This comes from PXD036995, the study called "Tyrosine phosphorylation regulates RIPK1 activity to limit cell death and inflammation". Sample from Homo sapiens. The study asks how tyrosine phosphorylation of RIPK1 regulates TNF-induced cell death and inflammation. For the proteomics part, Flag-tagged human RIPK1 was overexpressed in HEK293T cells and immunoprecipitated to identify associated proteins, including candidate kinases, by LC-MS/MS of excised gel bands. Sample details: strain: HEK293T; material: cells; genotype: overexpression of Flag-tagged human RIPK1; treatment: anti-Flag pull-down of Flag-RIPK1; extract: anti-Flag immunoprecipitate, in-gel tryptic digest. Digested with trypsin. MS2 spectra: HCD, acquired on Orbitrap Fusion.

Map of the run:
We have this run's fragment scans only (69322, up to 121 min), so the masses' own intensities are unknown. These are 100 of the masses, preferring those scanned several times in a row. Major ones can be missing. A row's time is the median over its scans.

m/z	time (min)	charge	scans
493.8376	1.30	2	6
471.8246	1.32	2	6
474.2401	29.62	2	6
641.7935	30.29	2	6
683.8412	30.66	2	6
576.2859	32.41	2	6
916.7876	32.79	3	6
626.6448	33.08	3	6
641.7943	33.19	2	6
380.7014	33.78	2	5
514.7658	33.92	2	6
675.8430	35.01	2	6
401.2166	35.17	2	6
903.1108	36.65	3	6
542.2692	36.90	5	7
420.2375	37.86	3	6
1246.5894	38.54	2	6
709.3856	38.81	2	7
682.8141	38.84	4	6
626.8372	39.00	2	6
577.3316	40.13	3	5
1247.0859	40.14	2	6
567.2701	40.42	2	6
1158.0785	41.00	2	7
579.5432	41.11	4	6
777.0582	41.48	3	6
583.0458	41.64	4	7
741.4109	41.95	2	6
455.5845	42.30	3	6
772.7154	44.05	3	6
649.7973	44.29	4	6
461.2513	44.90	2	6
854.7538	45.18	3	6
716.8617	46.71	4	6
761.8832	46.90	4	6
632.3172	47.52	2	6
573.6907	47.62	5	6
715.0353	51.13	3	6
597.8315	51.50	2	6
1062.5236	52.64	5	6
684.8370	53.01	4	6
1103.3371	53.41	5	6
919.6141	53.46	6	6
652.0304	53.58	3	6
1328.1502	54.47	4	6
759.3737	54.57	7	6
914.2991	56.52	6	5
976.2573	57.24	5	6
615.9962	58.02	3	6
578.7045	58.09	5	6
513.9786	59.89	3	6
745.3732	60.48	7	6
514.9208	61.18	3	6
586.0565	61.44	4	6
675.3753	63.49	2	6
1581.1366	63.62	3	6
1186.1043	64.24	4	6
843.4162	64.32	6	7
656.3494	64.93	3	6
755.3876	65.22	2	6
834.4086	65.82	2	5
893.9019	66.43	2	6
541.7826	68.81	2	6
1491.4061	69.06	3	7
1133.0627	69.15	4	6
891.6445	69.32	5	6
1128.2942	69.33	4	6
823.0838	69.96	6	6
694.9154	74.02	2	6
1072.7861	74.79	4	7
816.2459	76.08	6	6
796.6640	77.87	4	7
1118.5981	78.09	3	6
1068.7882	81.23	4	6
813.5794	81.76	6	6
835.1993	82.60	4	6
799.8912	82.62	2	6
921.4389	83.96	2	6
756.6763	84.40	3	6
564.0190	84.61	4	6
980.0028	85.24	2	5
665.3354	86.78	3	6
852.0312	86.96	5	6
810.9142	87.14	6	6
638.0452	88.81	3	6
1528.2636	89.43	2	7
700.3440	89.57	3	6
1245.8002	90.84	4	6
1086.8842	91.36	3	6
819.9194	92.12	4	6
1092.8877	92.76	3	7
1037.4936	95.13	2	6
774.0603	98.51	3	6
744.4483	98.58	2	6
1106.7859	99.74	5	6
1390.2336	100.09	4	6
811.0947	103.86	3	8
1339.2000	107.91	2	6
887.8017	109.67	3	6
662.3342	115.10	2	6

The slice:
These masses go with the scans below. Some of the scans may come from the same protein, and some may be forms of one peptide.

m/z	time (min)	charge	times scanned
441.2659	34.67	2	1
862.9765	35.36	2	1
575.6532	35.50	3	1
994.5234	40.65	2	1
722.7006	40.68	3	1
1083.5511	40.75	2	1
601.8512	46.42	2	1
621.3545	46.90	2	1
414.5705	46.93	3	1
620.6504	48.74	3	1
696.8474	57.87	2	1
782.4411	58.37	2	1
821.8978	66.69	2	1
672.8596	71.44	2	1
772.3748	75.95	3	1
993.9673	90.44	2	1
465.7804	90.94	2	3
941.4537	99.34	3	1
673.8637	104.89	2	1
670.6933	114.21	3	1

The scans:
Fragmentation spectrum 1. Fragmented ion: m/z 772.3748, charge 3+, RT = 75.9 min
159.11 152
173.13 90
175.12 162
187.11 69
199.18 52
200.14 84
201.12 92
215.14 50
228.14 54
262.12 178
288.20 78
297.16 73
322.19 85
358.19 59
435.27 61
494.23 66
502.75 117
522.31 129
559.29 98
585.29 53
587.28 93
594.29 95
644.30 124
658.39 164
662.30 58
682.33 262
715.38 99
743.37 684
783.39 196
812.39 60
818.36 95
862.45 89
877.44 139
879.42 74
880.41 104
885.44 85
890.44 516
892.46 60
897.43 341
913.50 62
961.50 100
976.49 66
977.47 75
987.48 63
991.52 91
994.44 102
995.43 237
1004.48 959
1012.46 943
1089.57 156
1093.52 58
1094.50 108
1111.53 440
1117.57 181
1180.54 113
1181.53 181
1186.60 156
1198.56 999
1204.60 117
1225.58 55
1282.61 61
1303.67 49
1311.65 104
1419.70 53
Best candidate: SVREDGVFNISVDNTC[Carbamidomethyl]SLFR [0.99]
Annotated peaks: 159.11: a2, 173.13: internal IS-CO, 175.12: y1, 187.11: b2, 200.14: internal NI-CO, 201.12: internal IS, 228.14: internal NI, 262.12: internal FN, 322.19: y2, 435.27: y3, 494.23: b9-NH3 2+, 502.75: b9 2+, 522.31: y4, 559.29: b10 2+, 587.28: b5, 594.29: b11-NH3 2+, 644.30: b6, 682.33: y5, 715.38: a7, 743.37: b7, 783.39: y6, 862.45: a8, 879.42: y7-H2O, 880.41: y7-NH3, 890.44: b8, 897.43: y7, 976.49: a9, 994.44: y8-H2O, 995.43: y8-NH3, 1004.48: b9, 1012.46: y8, 1089.57: a10, 1093.52: y9-H2O, 1094.50: y9-NH3, 1111.53: y9, 1117.57: b10, 1180.54: y10-H2O, 1181.53: y10-NH3, 1198.56: y10, 1204.60: b11, 1303.67: b12, 1311.65: y11

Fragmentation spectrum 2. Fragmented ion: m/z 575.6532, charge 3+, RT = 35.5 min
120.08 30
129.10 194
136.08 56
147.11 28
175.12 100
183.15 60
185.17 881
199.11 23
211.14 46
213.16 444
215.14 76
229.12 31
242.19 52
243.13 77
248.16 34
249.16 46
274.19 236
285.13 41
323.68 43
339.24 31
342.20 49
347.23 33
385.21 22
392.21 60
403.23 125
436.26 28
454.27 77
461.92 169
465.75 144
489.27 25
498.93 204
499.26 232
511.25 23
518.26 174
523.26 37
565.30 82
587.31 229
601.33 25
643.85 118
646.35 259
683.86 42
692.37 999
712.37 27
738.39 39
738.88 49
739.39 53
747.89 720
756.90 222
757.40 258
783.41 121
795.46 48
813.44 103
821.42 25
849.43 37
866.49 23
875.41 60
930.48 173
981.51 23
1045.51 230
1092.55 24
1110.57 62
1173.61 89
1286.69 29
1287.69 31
Best candidate: VIEPLKDFHKDEVR [0.99]
Annotated peaks: 120.08: Imm-F, 175.12: y1, 183.15: internal PL-CO, 185.17: a2, 211.14: internal PL, 213.16: b2, 215.14: internal IE-CO, 229.12: internal EV, 242.19: internal LK, 243.13: internal IE, 274.19: y2, 285.13: internal FH, 323.68: y5 2+, 339.24: internal PLK, 342.20: b3, 392.21: y6 2+, 403.23: y3, 454.27: internal PLKD, 461.92: y11 3+, 465.75: y7 2+, 518.26: y4, 523.26: y8 2+, 587.31: y9 2+, 643.85: y10 2+, 646.35: y5, 683.86: y11-NH3 2+, 692.37: y11 2+, 738.39: internal PLKDFH, 747.89: y12-H2O 2+, 756.90: y12 2+, 757.40: y12 2+ isotope, 783.41: y6, 795.46: b7, 813.44: y13 2+, 930.48: y7, 1045.51: y8, 1173.61: y9, 1286.69: y10, 1287.69: y10 isotope

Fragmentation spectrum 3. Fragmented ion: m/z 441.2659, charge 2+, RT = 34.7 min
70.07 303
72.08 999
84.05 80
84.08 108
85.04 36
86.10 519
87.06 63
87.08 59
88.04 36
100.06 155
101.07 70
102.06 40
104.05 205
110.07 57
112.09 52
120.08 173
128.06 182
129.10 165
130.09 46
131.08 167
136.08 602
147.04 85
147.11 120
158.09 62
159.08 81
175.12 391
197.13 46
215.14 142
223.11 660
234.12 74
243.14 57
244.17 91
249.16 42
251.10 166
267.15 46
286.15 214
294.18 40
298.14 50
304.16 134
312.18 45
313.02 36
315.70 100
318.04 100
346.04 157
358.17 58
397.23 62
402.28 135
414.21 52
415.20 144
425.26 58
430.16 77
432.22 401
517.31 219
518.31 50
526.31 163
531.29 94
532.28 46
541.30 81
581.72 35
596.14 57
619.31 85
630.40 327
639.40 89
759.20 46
Best candidate: ELITLHR [0.95]
Annotated peaks: 84.05: Imm-E-H2O, 86.10: Imm-L/I, 102.06: a1, 110.07: Imm-H, 112.09: Imm-R-NH3, 158.09: y1-NH3, 175.12: y1, 215.14: a2, 243.14: b2, 312.18: y2, 425.26: y3, 526.31: y4, 639.40: y5

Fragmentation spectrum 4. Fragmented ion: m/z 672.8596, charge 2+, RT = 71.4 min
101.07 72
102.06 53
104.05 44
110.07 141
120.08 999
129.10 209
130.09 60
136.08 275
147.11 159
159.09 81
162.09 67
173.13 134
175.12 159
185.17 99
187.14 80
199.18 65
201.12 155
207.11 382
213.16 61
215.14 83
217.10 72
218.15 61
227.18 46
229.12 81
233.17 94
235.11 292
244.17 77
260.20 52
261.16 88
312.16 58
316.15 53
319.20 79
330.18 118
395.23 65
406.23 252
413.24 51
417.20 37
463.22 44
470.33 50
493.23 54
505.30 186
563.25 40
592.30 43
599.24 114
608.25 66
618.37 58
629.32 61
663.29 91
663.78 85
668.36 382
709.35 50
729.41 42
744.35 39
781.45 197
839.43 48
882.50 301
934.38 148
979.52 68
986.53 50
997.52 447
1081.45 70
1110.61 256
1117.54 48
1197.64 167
Best candidate: FSLDTLYVSTAK [0.99]
Annotated peaks: 120.08: Imm-F, 129.10: y1-H2O, 130.09: y1-NH3, 136.08: Imm-Y, 147.11: y1, 187.14: internal TL-CO, 201.12: y2-NH3, 207.11: a2, 215.14: internal TL, 217.10: b2-H2O, 218.15: y2, 229.12: internal LD, 235.11: b2, 316.15: internal SLD, 319.20: y3, 406.23: y4, 417.20: internal SLDT, 463.22: b4, 493.23: internal DTLY, 505.30: y5, 668.36: y6, 781.45: y7, 882.50: y8, 979.52: y9-H2O, 997.52: y9, 1110.61: y10, 1197.64: y11

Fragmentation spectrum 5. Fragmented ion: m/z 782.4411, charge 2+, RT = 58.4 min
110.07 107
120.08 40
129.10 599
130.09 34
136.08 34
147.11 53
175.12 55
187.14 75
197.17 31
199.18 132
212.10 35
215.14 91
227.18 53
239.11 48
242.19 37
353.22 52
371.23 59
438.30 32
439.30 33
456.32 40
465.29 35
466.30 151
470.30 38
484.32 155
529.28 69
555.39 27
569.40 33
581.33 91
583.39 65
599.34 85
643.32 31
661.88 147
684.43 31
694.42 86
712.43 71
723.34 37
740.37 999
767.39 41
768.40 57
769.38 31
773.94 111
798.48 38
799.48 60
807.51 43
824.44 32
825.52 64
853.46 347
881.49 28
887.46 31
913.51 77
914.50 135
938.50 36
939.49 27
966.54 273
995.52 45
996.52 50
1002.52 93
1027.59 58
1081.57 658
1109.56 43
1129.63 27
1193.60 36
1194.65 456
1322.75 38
Best candidate: unknown
Seems to contain ions of: ELKIDIIPNPQER [z=2] - 175.12: y1, 371.23: b3, 484.32: b4, 529.28: y4, 599.34: b5, 643.32: y5, 740.37: y6, 853.46: y7, 966.54: y8, 1081.57: y9, 1194.65: y10

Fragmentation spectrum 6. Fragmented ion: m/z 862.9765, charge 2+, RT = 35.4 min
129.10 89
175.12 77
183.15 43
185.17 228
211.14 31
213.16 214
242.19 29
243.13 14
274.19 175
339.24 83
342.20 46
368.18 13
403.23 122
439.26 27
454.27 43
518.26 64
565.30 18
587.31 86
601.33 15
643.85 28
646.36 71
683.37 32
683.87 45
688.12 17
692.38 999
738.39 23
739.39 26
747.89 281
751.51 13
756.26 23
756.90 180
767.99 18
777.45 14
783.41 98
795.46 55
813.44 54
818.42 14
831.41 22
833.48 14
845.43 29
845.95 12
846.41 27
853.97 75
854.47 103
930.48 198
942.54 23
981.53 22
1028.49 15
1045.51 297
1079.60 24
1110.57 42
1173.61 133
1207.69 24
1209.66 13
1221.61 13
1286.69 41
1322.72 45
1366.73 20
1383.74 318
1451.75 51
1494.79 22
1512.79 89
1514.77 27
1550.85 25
The same neutral mass as scan 2, in a different charge state and at about the same time. Recurring here: that scan's y8, y9, y9 2+, y10, y10 2+, y11 2+, y12 2+ and y13 2+.
Best candidate: VIEPLKDFHKDEVR [0.99]
Annotated peaks: 175.12: y1, 183.15: internal PL-CO, 185.17: a2, 211.14: internal PL, 213.16: b2, 242.19: internal LK, 243.13: internal IE, 274.19: y2, 339.24: internal PLK, 342.20: b3, 403.23: y3, 439.26: b4, 454.27: internal PLKD, 518.26: y4, 587.31: y9 2+, 601.33: internal PLKDF, 643.85: y10 2+, 646.36: y5, 683.37: y11-H2O 2+, 683.87: y11-NH3 2+, 692.38: y11 2+, 738.39: internal PLKDFH, 747.89: y12-H2O 2+, 756.90: y12 2+, 777.45: b7-H2O, 783.41: y6, 795.46: b7, 813.44: y13 2+, 853.97: precursor-H2O 2+, 854.47: precursor-H2O 2+ isotope, 930.48: y7, 942.54: b8, 1028.49: y8-NH3, 1045.51: y8, 1079.60: b9, 1173.61: y9, 1207.69: b10, 1286.69: y10, 1322.72: b11, 1366.73: y11-NH3, 1383.74: y11, 1451.75: b12, 1512.79: y12

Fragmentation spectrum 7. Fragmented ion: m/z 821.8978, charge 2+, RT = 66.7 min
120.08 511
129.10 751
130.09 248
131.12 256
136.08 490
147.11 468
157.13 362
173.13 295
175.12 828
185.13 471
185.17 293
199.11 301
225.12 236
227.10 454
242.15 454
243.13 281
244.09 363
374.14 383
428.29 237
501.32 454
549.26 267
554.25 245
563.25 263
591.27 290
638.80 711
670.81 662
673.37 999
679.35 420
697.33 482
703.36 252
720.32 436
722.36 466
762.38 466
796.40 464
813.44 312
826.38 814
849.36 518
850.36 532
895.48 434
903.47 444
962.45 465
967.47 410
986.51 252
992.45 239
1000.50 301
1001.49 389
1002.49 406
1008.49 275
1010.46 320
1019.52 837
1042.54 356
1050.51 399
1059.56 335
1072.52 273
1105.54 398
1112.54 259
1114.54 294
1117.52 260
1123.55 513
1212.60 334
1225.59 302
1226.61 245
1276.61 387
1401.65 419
Best candidate: IQDDEFVVNYC[Carbamidomethyl]LK [0.99]
Annotated peaks: 120.08: Imm-F, 129.10: y1-H2O, 130.09: y1-NH3, 136.08: Imm-Y, 147.11: y1, 225.12: b2-NH3, 242.15: b2, 697.33: y5, 796.40: y6, 895.48: y7, 1042.54: y8, 1401.65: y11

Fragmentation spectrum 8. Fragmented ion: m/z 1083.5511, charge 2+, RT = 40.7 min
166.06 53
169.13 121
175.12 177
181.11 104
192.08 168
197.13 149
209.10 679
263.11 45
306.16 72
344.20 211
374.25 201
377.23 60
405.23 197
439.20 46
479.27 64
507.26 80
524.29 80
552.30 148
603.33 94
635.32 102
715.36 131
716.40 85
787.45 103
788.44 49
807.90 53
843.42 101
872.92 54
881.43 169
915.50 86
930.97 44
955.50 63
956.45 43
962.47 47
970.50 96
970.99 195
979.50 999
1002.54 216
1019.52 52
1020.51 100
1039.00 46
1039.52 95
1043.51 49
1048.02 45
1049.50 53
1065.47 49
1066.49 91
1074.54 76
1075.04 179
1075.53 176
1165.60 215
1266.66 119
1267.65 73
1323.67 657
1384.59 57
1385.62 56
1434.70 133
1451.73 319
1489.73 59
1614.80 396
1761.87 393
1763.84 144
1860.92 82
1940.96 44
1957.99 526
Best candidate: AHPVFYQGTYSQALNDAKR [0.99]
Annotated peaks: 169.13: internal PV-CO, 175.12: y1, 181.11: a2, 197.13: internal PV, 209.10: b2, 306.16: b3, 344.20: internal PVF, 374.25: y3, 377.23: a4, 405.23: b4, 439.20: internal FYQ, 507.26: internal PVFY, 552.30: b5, 603.33: y5, 635.32: internal PVFYQ, 715.36: b6, 716.40: y6, 787.45: y7, 807.90: y14 2+, 843.42: b7, 872.92: y15-NH3 2+, 881.43: y15 2+, 915.50: y8, 930.97: y16 2+, 970.50: y17-H2O 2+, 970.99: y17-NH3 2+, 979.50: y17 2+, 1002.54: y9, 1039.52: y18-NH3 2+, 1048.02: y18 2+, 1074.54: precursor-H2O 2+, 1075.04: precursor-NH3 2+, 1165.60: y10, 1266.66: y11, 1323.67: y12, 1434.70: y13-NH3, 1451.73: y13, 1614.80: y14, 1761.87: y15, 1860.92: y16, 1940.96: y17-NH3, 1957.99: y17

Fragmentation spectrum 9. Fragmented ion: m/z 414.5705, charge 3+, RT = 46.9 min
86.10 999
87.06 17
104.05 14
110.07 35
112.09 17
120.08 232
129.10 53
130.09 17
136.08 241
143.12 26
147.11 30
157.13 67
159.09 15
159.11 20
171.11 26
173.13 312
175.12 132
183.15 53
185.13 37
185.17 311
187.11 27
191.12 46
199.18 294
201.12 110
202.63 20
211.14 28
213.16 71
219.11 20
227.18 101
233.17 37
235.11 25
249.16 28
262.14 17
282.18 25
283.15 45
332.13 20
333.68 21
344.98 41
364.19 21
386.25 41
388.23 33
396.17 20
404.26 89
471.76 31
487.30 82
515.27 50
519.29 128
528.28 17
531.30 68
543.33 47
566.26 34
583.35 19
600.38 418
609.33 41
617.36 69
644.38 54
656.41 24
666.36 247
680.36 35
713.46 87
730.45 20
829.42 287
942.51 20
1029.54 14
Best candidate: LVSLYFDTKR [0.99]
Annotated peaks: 86.10: Imm-L/I, 112.09: Imm-R-NH3, 120.08: Imm-F, 136.08: Imm-Y, 159.11: internal VS-CO, 173.13: internal SL-CO, 175.12: y1, 185.17: a2, 187.11: internal VS, 201.12: internal SL, 202.63: y3 2+, 213.16: b2, 282.18: b3-H2O, 333.68: y5 2+, 364.19: internal SLY, 386.25: y3-H2O, 404.26: y3, 471.76: y7 2+, 515.27: y8 2+, 519.29: y4, 666.36: y5, 829.42: y6, 942.51: y7, 1029.54: y8

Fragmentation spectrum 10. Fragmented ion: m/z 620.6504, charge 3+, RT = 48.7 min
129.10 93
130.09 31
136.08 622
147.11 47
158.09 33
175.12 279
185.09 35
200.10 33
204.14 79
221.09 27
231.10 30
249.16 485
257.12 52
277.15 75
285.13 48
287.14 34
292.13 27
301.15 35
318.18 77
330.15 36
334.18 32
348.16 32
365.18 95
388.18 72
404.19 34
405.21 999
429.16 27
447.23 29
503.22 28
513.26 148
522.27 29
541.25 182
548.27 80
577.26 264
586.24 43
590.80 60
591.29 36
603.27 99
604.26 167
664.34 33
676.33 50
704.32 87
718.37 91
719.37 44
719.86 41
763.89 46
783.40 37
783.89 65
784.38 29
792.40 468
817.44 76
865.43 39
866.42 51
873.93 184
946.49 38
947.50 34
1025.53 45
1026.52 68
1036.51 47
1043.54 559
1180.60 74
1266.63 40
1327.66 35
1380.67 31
Best candidate: LYGAQFHPEVGLTENGK [0.99]
Annotated peaks: 129.10: y1-H2O, 130.09: y1-NH3, 136.08: Imm-Y, 147.11: y1, 200.10: internal AQ, 204.14: y2, 221.09: internal YG, 231.10: internal TE, 249.16: a2, 277.15: b2, 285.13: internal FH, 292.13: internal YGA, 301.15: y3-NH3, 318.18: y3, 334.18: b3, 404.19: internal GAQF, 405.21: b4, 513.26: y10-H2O 2+, 522.27: y10 2+, 548.27: y5, 590.80: y11 2+, 591.29: b11-H2O 2+, 664.34: y12 2+, 718.37: y7, 719.37: y13-H2O 2+, 719.86: y13-NH3 2+, 763.89: y14 2+, 783.40: y15-H2O 2+, 783.89: y15-NH3 2+, 792.40: y15 2+, 817.44: y8, 865.43: y16-NH3 2+, 873.93: y16 2+, 946.49: y9, 1025.53: y10-H2O, 1026.52: y10-NH3, 1043.54: y10, 1180.60: y11, 1327.66: y12

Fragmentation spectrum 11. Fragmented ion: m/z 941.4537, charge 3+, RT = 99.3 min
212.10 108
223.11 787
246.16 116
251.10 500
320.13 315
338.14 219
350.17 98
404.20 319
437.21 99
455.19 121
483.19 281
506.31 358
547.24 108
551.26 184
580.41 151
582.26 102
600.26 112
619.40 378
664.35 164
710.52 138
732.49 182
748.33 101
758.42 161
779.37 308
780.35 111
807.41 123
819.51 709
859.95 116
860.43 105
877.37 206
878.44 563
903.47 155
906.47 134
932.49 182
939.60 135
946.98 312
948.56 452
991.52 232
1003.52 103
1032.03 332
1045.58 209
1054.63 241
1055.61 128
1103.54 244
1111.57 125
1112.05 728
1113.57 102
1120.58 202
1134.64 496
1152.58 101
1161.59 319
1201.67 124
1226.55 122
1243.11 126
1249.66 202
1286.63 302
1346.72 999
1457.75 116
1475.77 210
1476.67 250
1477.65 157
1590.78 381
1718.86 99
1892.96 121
Best candidate: SYSYVC[Carbamidomethyl]GISSKDEPDWESLIFLAR [0.99]
Annotated peaks: 223.11: a2, 246.16: y2, 251.10: b2, 320.13: b3-H2O, 338.14: b3, 350.17: internal SYV, 483.19: b4-H2O, 506.31: y4, 582.26: b5-H2O, 600.26: b5, 619.40: y5, 732.49: y6, 819.51: y7, 859.95: y14 2+, 903.47: y15 2+, 946.98: y16 2+, 948.56: y8, 1003.52: y17 2+, 1032.03: y18 2+, 1103.54: y19-NH3 2+, 1112.05: y19 2+, 1134.64: y9, 1152.58: y20-H2O 2+, 1161.59: y20 2+, 1243.11: y21 2+, 1249.66: y10, 1286.63: y22 2+, 1346.72: y11, 1457.75: y12-H2O, 1475.77: y12, 1590.78: y13, 1892.96: y16

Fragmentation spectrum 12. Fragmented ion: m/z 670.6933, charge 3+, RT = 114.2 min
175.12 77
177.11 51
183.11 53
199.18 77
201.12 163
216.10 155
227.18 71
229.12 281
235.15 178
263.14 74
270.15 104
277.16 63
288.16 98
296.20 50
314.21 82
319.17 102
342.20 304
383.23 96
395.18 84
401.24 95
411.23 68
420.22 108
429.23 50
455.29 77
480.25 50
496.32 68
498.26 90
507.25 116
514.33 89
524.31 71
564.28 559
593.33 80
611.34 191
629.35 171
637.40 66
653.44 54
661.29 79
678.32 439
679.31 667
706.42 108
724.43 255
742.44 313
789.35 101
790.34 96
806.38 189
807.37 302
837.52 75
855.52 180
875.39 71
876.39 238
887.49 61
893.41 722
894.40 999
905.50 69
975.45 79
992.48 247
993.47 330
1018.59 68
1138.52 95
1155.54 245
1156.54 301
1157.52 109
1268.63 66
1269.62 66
Best candidate: TVVTPLDMNRFQSKAFR [0.15]; or YQKSQGMASLNLPAVSWK selected as M+2 [0.10]
More than one peptide fits the precursor and some of the fragments.
Annotated peaks (top candidate): 175.12: y1, 183.11: b2-H2O, 201.12: b2, 383.23: b4-H2O, 401.24: b4

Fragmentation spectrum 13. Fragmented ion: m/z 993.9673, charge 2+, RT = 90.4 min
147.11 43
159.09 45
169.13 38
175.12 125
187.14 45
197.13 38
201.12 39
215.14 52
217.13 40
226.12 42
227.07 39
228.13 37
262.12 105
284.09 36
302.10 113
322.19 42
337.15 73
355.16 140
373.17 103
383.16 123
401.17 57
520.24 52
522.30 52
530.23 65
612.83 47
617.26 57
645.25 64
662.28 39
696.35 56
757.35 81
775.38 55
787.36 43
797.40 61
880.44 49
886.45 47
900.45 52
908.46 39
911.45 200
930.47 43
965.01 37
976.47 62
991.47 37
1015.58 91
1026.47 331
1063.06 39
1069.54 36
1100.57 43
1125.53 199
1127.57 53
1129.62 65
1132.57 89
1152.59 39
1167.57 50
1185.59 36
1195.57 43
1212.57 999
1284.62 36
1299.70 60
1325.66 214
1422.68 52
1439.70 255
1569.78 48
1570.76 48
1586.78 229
Against scan 1, the neutral mass is about 328.18 Da lighter. Shared peaks include that scan's y1, y2 and y4.
Best candidate: EDGVFNISVDNTC[Propionamide]SLFR [0.90]
Annotated peaks: 175.12: y1, 201.12: internal IS, 227.07: b2-H2O, 228.13: internal NI, 262.12: internal FN, 284.09: b3-H2O, 302.10: b3, 322.19: y2, 373.17: a4, 383.16: b4-H2O, 401.17: b4, 522.30: y4, 530.23: b5-H2O, 645.25: b6-NH3, 662.28: b6, 696.35: y5, 757.35: b7-H2O, 775.38: b7, 797.40: y6, 911.45: y7, 1026.47: y8, 1125.53: y9, 1212.57: y10, 1325.66: y11, 1422.68: y12-NH3, 1439.70: y12, 1586.78: y13

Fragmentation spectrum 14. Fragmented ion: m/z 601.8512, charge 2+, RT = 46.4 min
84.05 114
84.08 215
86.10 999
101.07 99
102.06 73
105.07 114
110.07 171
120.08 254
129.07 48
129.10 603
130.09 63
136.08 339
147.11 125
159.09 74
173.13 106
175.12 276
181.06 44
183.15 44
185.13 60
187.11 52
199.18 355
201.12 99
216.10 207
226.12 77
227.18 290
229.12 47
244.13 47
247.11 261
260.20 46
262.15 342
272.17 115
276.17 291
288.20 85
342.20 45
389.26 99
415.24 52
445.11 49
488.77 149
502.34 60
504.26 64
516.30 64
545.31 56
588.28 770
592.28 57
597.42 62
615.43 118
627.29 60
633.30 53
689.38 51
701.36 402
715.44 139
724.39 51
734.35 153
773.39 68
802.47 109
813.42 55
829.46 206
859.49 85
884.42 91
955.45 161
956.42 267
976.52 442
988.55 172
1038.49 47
Best candidate: IIFKLPNDSR [0.99]
Annotated peaks: 84.08: Imm-K-NH3, 86.10: Imm-L/I, 120.08: Imm-F, 175.12: y1, 199.18: a2, 227.18: b2, 262.15: y2, 276.17: internal FK, 389.26: internal IFK, 415.24: y7 2+, 488.77: y8 2+, 502.34: b4, 545.31: y9 2+, 588.28: y5, 597.42: b5-H2O, 615.43: b5, 701.36: y6, 829.46: y7, 976.52: y8

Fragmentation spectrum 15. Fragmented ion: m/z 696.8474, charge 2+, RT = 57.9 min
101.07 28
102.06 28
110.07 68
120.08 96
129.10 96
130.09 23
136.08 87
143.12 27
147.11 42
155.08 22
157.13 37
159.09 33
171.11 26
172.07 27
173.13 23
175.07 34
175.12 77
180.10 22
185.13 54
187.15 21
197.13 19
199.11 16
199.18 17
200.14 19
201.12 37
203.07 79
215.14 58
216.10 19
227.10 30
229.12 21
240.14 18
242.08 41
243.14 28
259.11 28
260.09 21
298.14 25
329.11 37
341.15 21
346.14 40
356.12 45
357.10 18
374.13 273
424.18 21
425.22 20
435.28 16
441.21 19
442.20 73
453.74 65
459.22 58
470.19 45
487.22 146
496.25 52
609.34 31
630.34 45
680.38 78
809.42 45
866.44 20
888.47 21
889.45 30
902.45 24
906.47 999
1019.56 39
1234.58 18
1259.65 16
Best candidate: DSGNIPEAIASYR [0.99]
Annotated peaks: 102.06: Imm-E, 136.08: Imm-Y, 157.13: internal AI-CO, 172.07: internal GN, 175.07: a2, 175.12: y1, 185.13: internal AI, 199.11: internal PE-CO, 203.07: b2, 227.10: internal PE, 242.08: b3-H2O, 259.11: internal SGN, 260.09: b3, 298.14: internal PEA, 346.14: a4, 356.12: b4-H2O, 357.10: b4-NH3, 374.13: b4, 425.22: y3, 453.74: y8 2+, 459.22: a5, 470.19: b5-NH3, 487.22: b5, 496.25: y4, 609.34: y5, 680.38: y6, 809.42: y7, 888.47: y8-H2O, 889.45: y8-NH3, 906.47: y8, 1019.56: y9, 1259.65: y12-H2O

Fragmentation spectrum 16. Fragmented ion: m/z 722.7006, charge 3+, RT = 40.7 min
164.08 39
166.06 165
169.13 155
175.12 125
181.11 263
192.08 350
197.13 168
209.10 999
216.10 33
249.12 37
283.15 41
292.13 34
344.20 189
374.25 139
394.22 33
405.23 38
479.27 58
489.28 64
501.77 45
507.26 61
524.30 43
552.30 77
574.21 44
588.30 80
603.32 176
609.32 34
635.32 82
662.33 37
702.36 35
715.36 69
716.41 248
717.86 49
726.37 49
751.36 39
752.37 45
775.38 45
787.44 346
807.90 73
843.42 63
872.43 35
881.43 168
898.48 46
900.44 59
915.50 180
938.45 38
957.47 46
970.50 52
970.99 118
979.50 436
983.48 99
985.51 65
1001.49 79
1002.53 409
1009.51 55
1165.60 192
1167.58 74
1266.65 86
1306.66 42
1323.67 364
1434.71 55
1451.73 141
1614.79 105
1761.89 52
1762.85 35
Same neutral mass as scan 8, in a different charge state and at about the same time. The peaks in common include that scan's y10, y11, y12, y13, y14, y14 2+, y15 2+ and y17 2+.
Best candidate: AHPVFYQGTYSQALNDAKR [0.99]
Annotated peaks: 169.13: internal PV-CO, 175.12: y1, 181.11: a2, 197.13: internal PV, 209.10: b2, 216.10: internal SQ, 292.13: internal YQ, 344.20: internal PVF, 374.25: y3, 394.22: y7 2+, 405.23: b4, 489.28: y4, 501.77: y9 2+, 507.26: internal PVFY, 552.30: b5, 603.32: y5, 635.32: internal PVFYQ, 715.36: b6, 716.41: y6, 726.37: y13 2+, 787.44: y7, 807.90: y14 2+, 843.42: b7, 872.43: y15-H2O 2+, 881.43: y15 2+, 898.48: y8-NH3, 900.44: b8, 915.50: y8, 970.50: y17-H2O 2+, 970.99: y17-NH3 2+, 979.50: y17 2+, 983.48: b9-H2O, 985.51: y9-NH3, 1001.49: b9, 1002.53: y9, 1165.60: y10, 1266.65: y11, 1323.67: y12, 1434.71: y13-NH3, 1451.73: y13, 1614.79: y14

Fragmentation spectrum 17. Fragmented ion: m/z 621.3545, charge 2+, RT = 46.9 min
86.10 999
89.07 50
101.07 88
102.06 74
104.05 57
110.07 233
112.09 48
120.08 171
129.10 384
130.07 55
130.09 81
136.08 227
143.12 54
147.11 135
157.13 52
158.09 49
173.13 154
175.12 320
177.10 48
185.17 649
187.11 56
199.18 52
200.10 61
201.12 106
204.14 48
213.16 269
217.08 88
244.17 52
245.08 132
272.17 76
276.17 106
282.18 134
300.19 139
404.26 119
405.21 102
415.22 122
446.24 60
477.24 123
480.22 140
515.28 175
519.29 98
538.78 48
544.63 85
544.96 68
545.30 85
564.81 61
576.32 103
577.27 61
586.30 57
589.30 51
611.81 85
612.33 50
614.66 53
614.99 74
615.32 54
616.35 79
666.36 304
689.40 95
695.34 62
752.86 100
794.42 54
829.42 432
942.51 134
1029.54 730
Same neutral mass as scan 9, at another charge and at about the same time. The peaks in common include that scan's y1, y3, y4, y5, y6, y7, y8 and y8 2+.
Best candidate: LVSLYFDTKR [0.99]
Annotated peaks: 86.10: Imm-L/I, 112.09: Imm-R-NH3, 120.08: Imm-F, 136.08: Imm-Y, 158.09: y1-NH3, 173.13: internal SL-CO, 175.12: y1, 185.17: a2, 187.11: internal VS, 201.12: internal SL, 213.16: b2, 217.08: internal DT, 282.18: b3-H2O, 300.19: b3, 404.26: y3, 415.22: y6 2+, 515.28: y8 2+, 519.29: y4, 564.81: y9 2+, 666.36: y5, 829.42: y6, 942.51: y7, 1029.54: y8

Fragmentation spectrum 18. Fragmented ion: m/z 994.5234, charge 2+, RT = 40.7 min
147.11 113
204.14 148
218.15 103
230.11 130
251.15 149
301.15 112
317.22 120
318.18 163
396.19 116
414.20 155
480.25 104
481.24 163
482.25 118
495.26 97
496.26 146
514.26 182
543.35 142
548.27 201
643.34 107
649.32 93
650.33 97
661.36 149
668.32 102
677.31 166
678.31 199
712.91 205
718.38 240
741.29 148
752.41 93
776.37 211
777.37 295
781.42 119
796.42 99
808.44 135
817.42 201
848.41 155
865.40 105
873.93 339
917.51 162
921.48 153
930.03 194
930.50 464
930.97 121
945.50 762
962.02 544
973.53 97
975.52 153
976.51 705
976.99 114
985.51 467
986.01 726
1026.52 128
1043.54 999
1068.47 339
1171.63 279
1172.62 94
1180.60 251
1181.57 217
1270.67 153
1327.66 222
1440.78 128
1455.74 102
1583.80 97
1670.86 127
Against scan 10, this peptide measures about 128.10 Da heavier. The peaks in common include scan 10's y1, y2, y3, y5, y7, y10, y11 and y16 2+. Moved by the same mass: that scan's y12 to 1455.74 (y13 here).
Best candidate: KLYGAQFHPEVGLTENGK [0.99]
Annotated peaks: 147.11: y1, 204.14: y2, 301.15: y3-NH3, 318.18: y3, 548.27: y5, 643.34: y6-H2O, 661.36: b6, 718.38: y7, 808.44: b7, 865.40: y16-NH3 2+, 873.93: y16 2+, 917.51: a8, 921.48: b17 2+, 945.50: b8, 985.51: precursor-H2O 2+, 986.01: precursor-NH3 2+, 1026.52: y10-NH3, 1043.54: y10, 1180.60: y11, 1270.67: b11, 1327.66: b12, 1440.78: b13, 1455.74: y13, 1583.80: y15, 1670.86: b15

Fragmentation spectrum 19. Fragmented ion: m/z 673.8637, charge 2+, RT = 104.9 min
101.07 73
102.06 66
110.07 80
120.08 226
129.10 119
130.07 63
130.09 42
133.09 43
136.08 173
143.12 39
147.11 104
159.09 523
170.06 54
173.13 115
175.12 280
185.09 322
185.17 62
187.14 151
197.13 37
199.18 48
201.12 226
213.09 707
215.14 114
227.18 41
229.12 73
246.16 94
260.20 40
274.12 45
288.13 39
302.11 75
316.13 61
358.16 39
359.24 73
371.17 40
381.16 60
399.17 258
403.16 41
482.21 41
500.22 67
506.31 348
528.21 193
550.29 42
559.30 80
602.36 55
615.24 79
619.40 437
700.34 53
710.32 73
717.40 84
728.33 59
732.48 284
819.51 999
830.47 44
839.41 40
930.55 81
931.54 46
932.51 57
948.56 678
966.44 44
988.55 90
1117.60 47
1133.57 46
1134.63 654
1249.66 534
Relative to scan 11, the neutral mass is about 1475.63 Da lighter. Shared peaks include that scan's y2, y4, y5, y6, y7, y8, y9 and y10.
Best candidate: PDWESLIFLAR [0.99]
Annotated peaks: 102.06: Imm-E, 120.08: Imm-F, 159.09: Imm-W, 173.13: internal SL-CO, 175.12: y1, 185.09: a2, 199.18: internal LI-CO, 201.12: internal SL, 213.09: b2, 227.18: internal LI, 246.16: y2, 274.12: internal DW-CO, 288.13: internal WE-CO, 302.11: internal DW, 316.13: internal WE, 359.24: y3, 371.17: a3, 381.16: b3-H2O, 399.17: b3, 500.22: a4, 506.31: y4, 528.21: b4, 559.30: y9-NH3 2+, 619.40: y5, 700.34: a6, 710.32: b6-H2O, 728.33: b6, 732.48: y6, 819.51: y7, 930.55: y8-H2O, 931.54: y8-NH3, 948.56: y8, 1117.60: y9-NH3, 1134.63: y9, 1249.66: y10

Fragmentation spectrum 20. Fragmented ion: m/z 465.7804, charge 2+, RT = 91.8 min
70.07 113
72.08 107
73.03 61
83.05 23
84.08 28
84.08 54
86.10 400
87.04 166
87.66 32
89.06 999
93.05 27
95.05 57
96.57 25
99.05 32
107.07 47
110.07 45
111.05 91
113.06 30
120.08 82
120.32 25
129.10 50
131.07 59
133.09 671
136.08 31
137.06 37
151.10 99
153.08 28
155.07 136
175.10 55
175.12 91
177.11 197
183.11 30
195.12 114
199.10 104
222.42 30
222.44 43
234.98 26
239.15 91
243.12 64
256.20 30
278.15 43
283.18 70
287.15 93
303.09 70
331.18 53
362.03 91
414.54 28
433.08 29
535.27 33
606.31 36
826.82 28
Best candidate: no confident match

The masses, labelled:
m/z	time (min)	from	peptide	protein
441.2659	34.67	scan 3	ELITLHR	KNTC1
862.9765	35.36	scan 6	VIEPLKDFHKDEVR	GMPS
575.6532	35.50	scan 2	VIEPLKDFHKDEVR	GMPS
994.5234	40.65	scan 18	KLYGAQFHPEVGLTENGK	GMPS
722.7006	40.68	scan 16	AHPVFYQGTYSQALNDAKR	FAF2
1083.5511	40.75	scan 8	AHPVFYQGTYSQALNDAKR	FAF2
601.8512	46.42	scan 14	IIFKLPNDSR	FAF2
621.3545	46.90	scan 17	LVSLYFDTKR	PSMD11
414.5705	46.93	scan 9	LVSLYFDTKR	PSMD11
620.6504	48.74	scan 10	LYGAQFHPEVGLTENGK	GMPS
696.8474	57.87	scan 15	DSGNIPEAIASYR	OGT
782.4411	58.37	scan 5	not assigned	-
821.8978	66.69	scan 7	IQDDEFVVNYC[Carbamidomethyl]LK	KNTC1
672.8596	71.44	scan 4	FSLDTLYVSTAK	KNTC1
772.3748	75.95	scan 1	SVREDGVFNISVDNTC[Carbamidomethyl]SLFR	GMPS
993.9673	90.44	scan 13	EDGVFNISVDNTC[Propionamide]SLFR	GMPS
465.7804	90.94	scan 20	not assigned	-
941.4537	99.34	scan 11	SYSYVC[Carbamidomethyl]GISSKDEPDWESLIFLAR	GMPS
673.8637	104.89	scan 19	PDWESLIFLAR	GMPS
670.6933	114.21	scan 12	TVVTPLDMNRFQSKAFR (only a guess)	-

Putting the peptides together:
- Scans 1, 2, 6, 10, 11, 13, 18 and 19: 7 peptides of GMP synthase [glutamine-hydrolyzing] (GMPS, P49915). These scans cover residues 122-141, 183-200, 407-420 and 525-548 of its 693 residues.
- Scans 3, 4 and 7: 3 peptides of Kinetochore-associated protein 1 (KNTC1, P50748). These scans cover residues 465-477, 694-700 and 1629-1640 of its 2209 residues.
- Scans 8, 14 and 16: 2 peptides of FAS-associated factor 2 (FAF2, Q96CS3). These scans cover residues 150-168 and 364-373 of its 445 residues.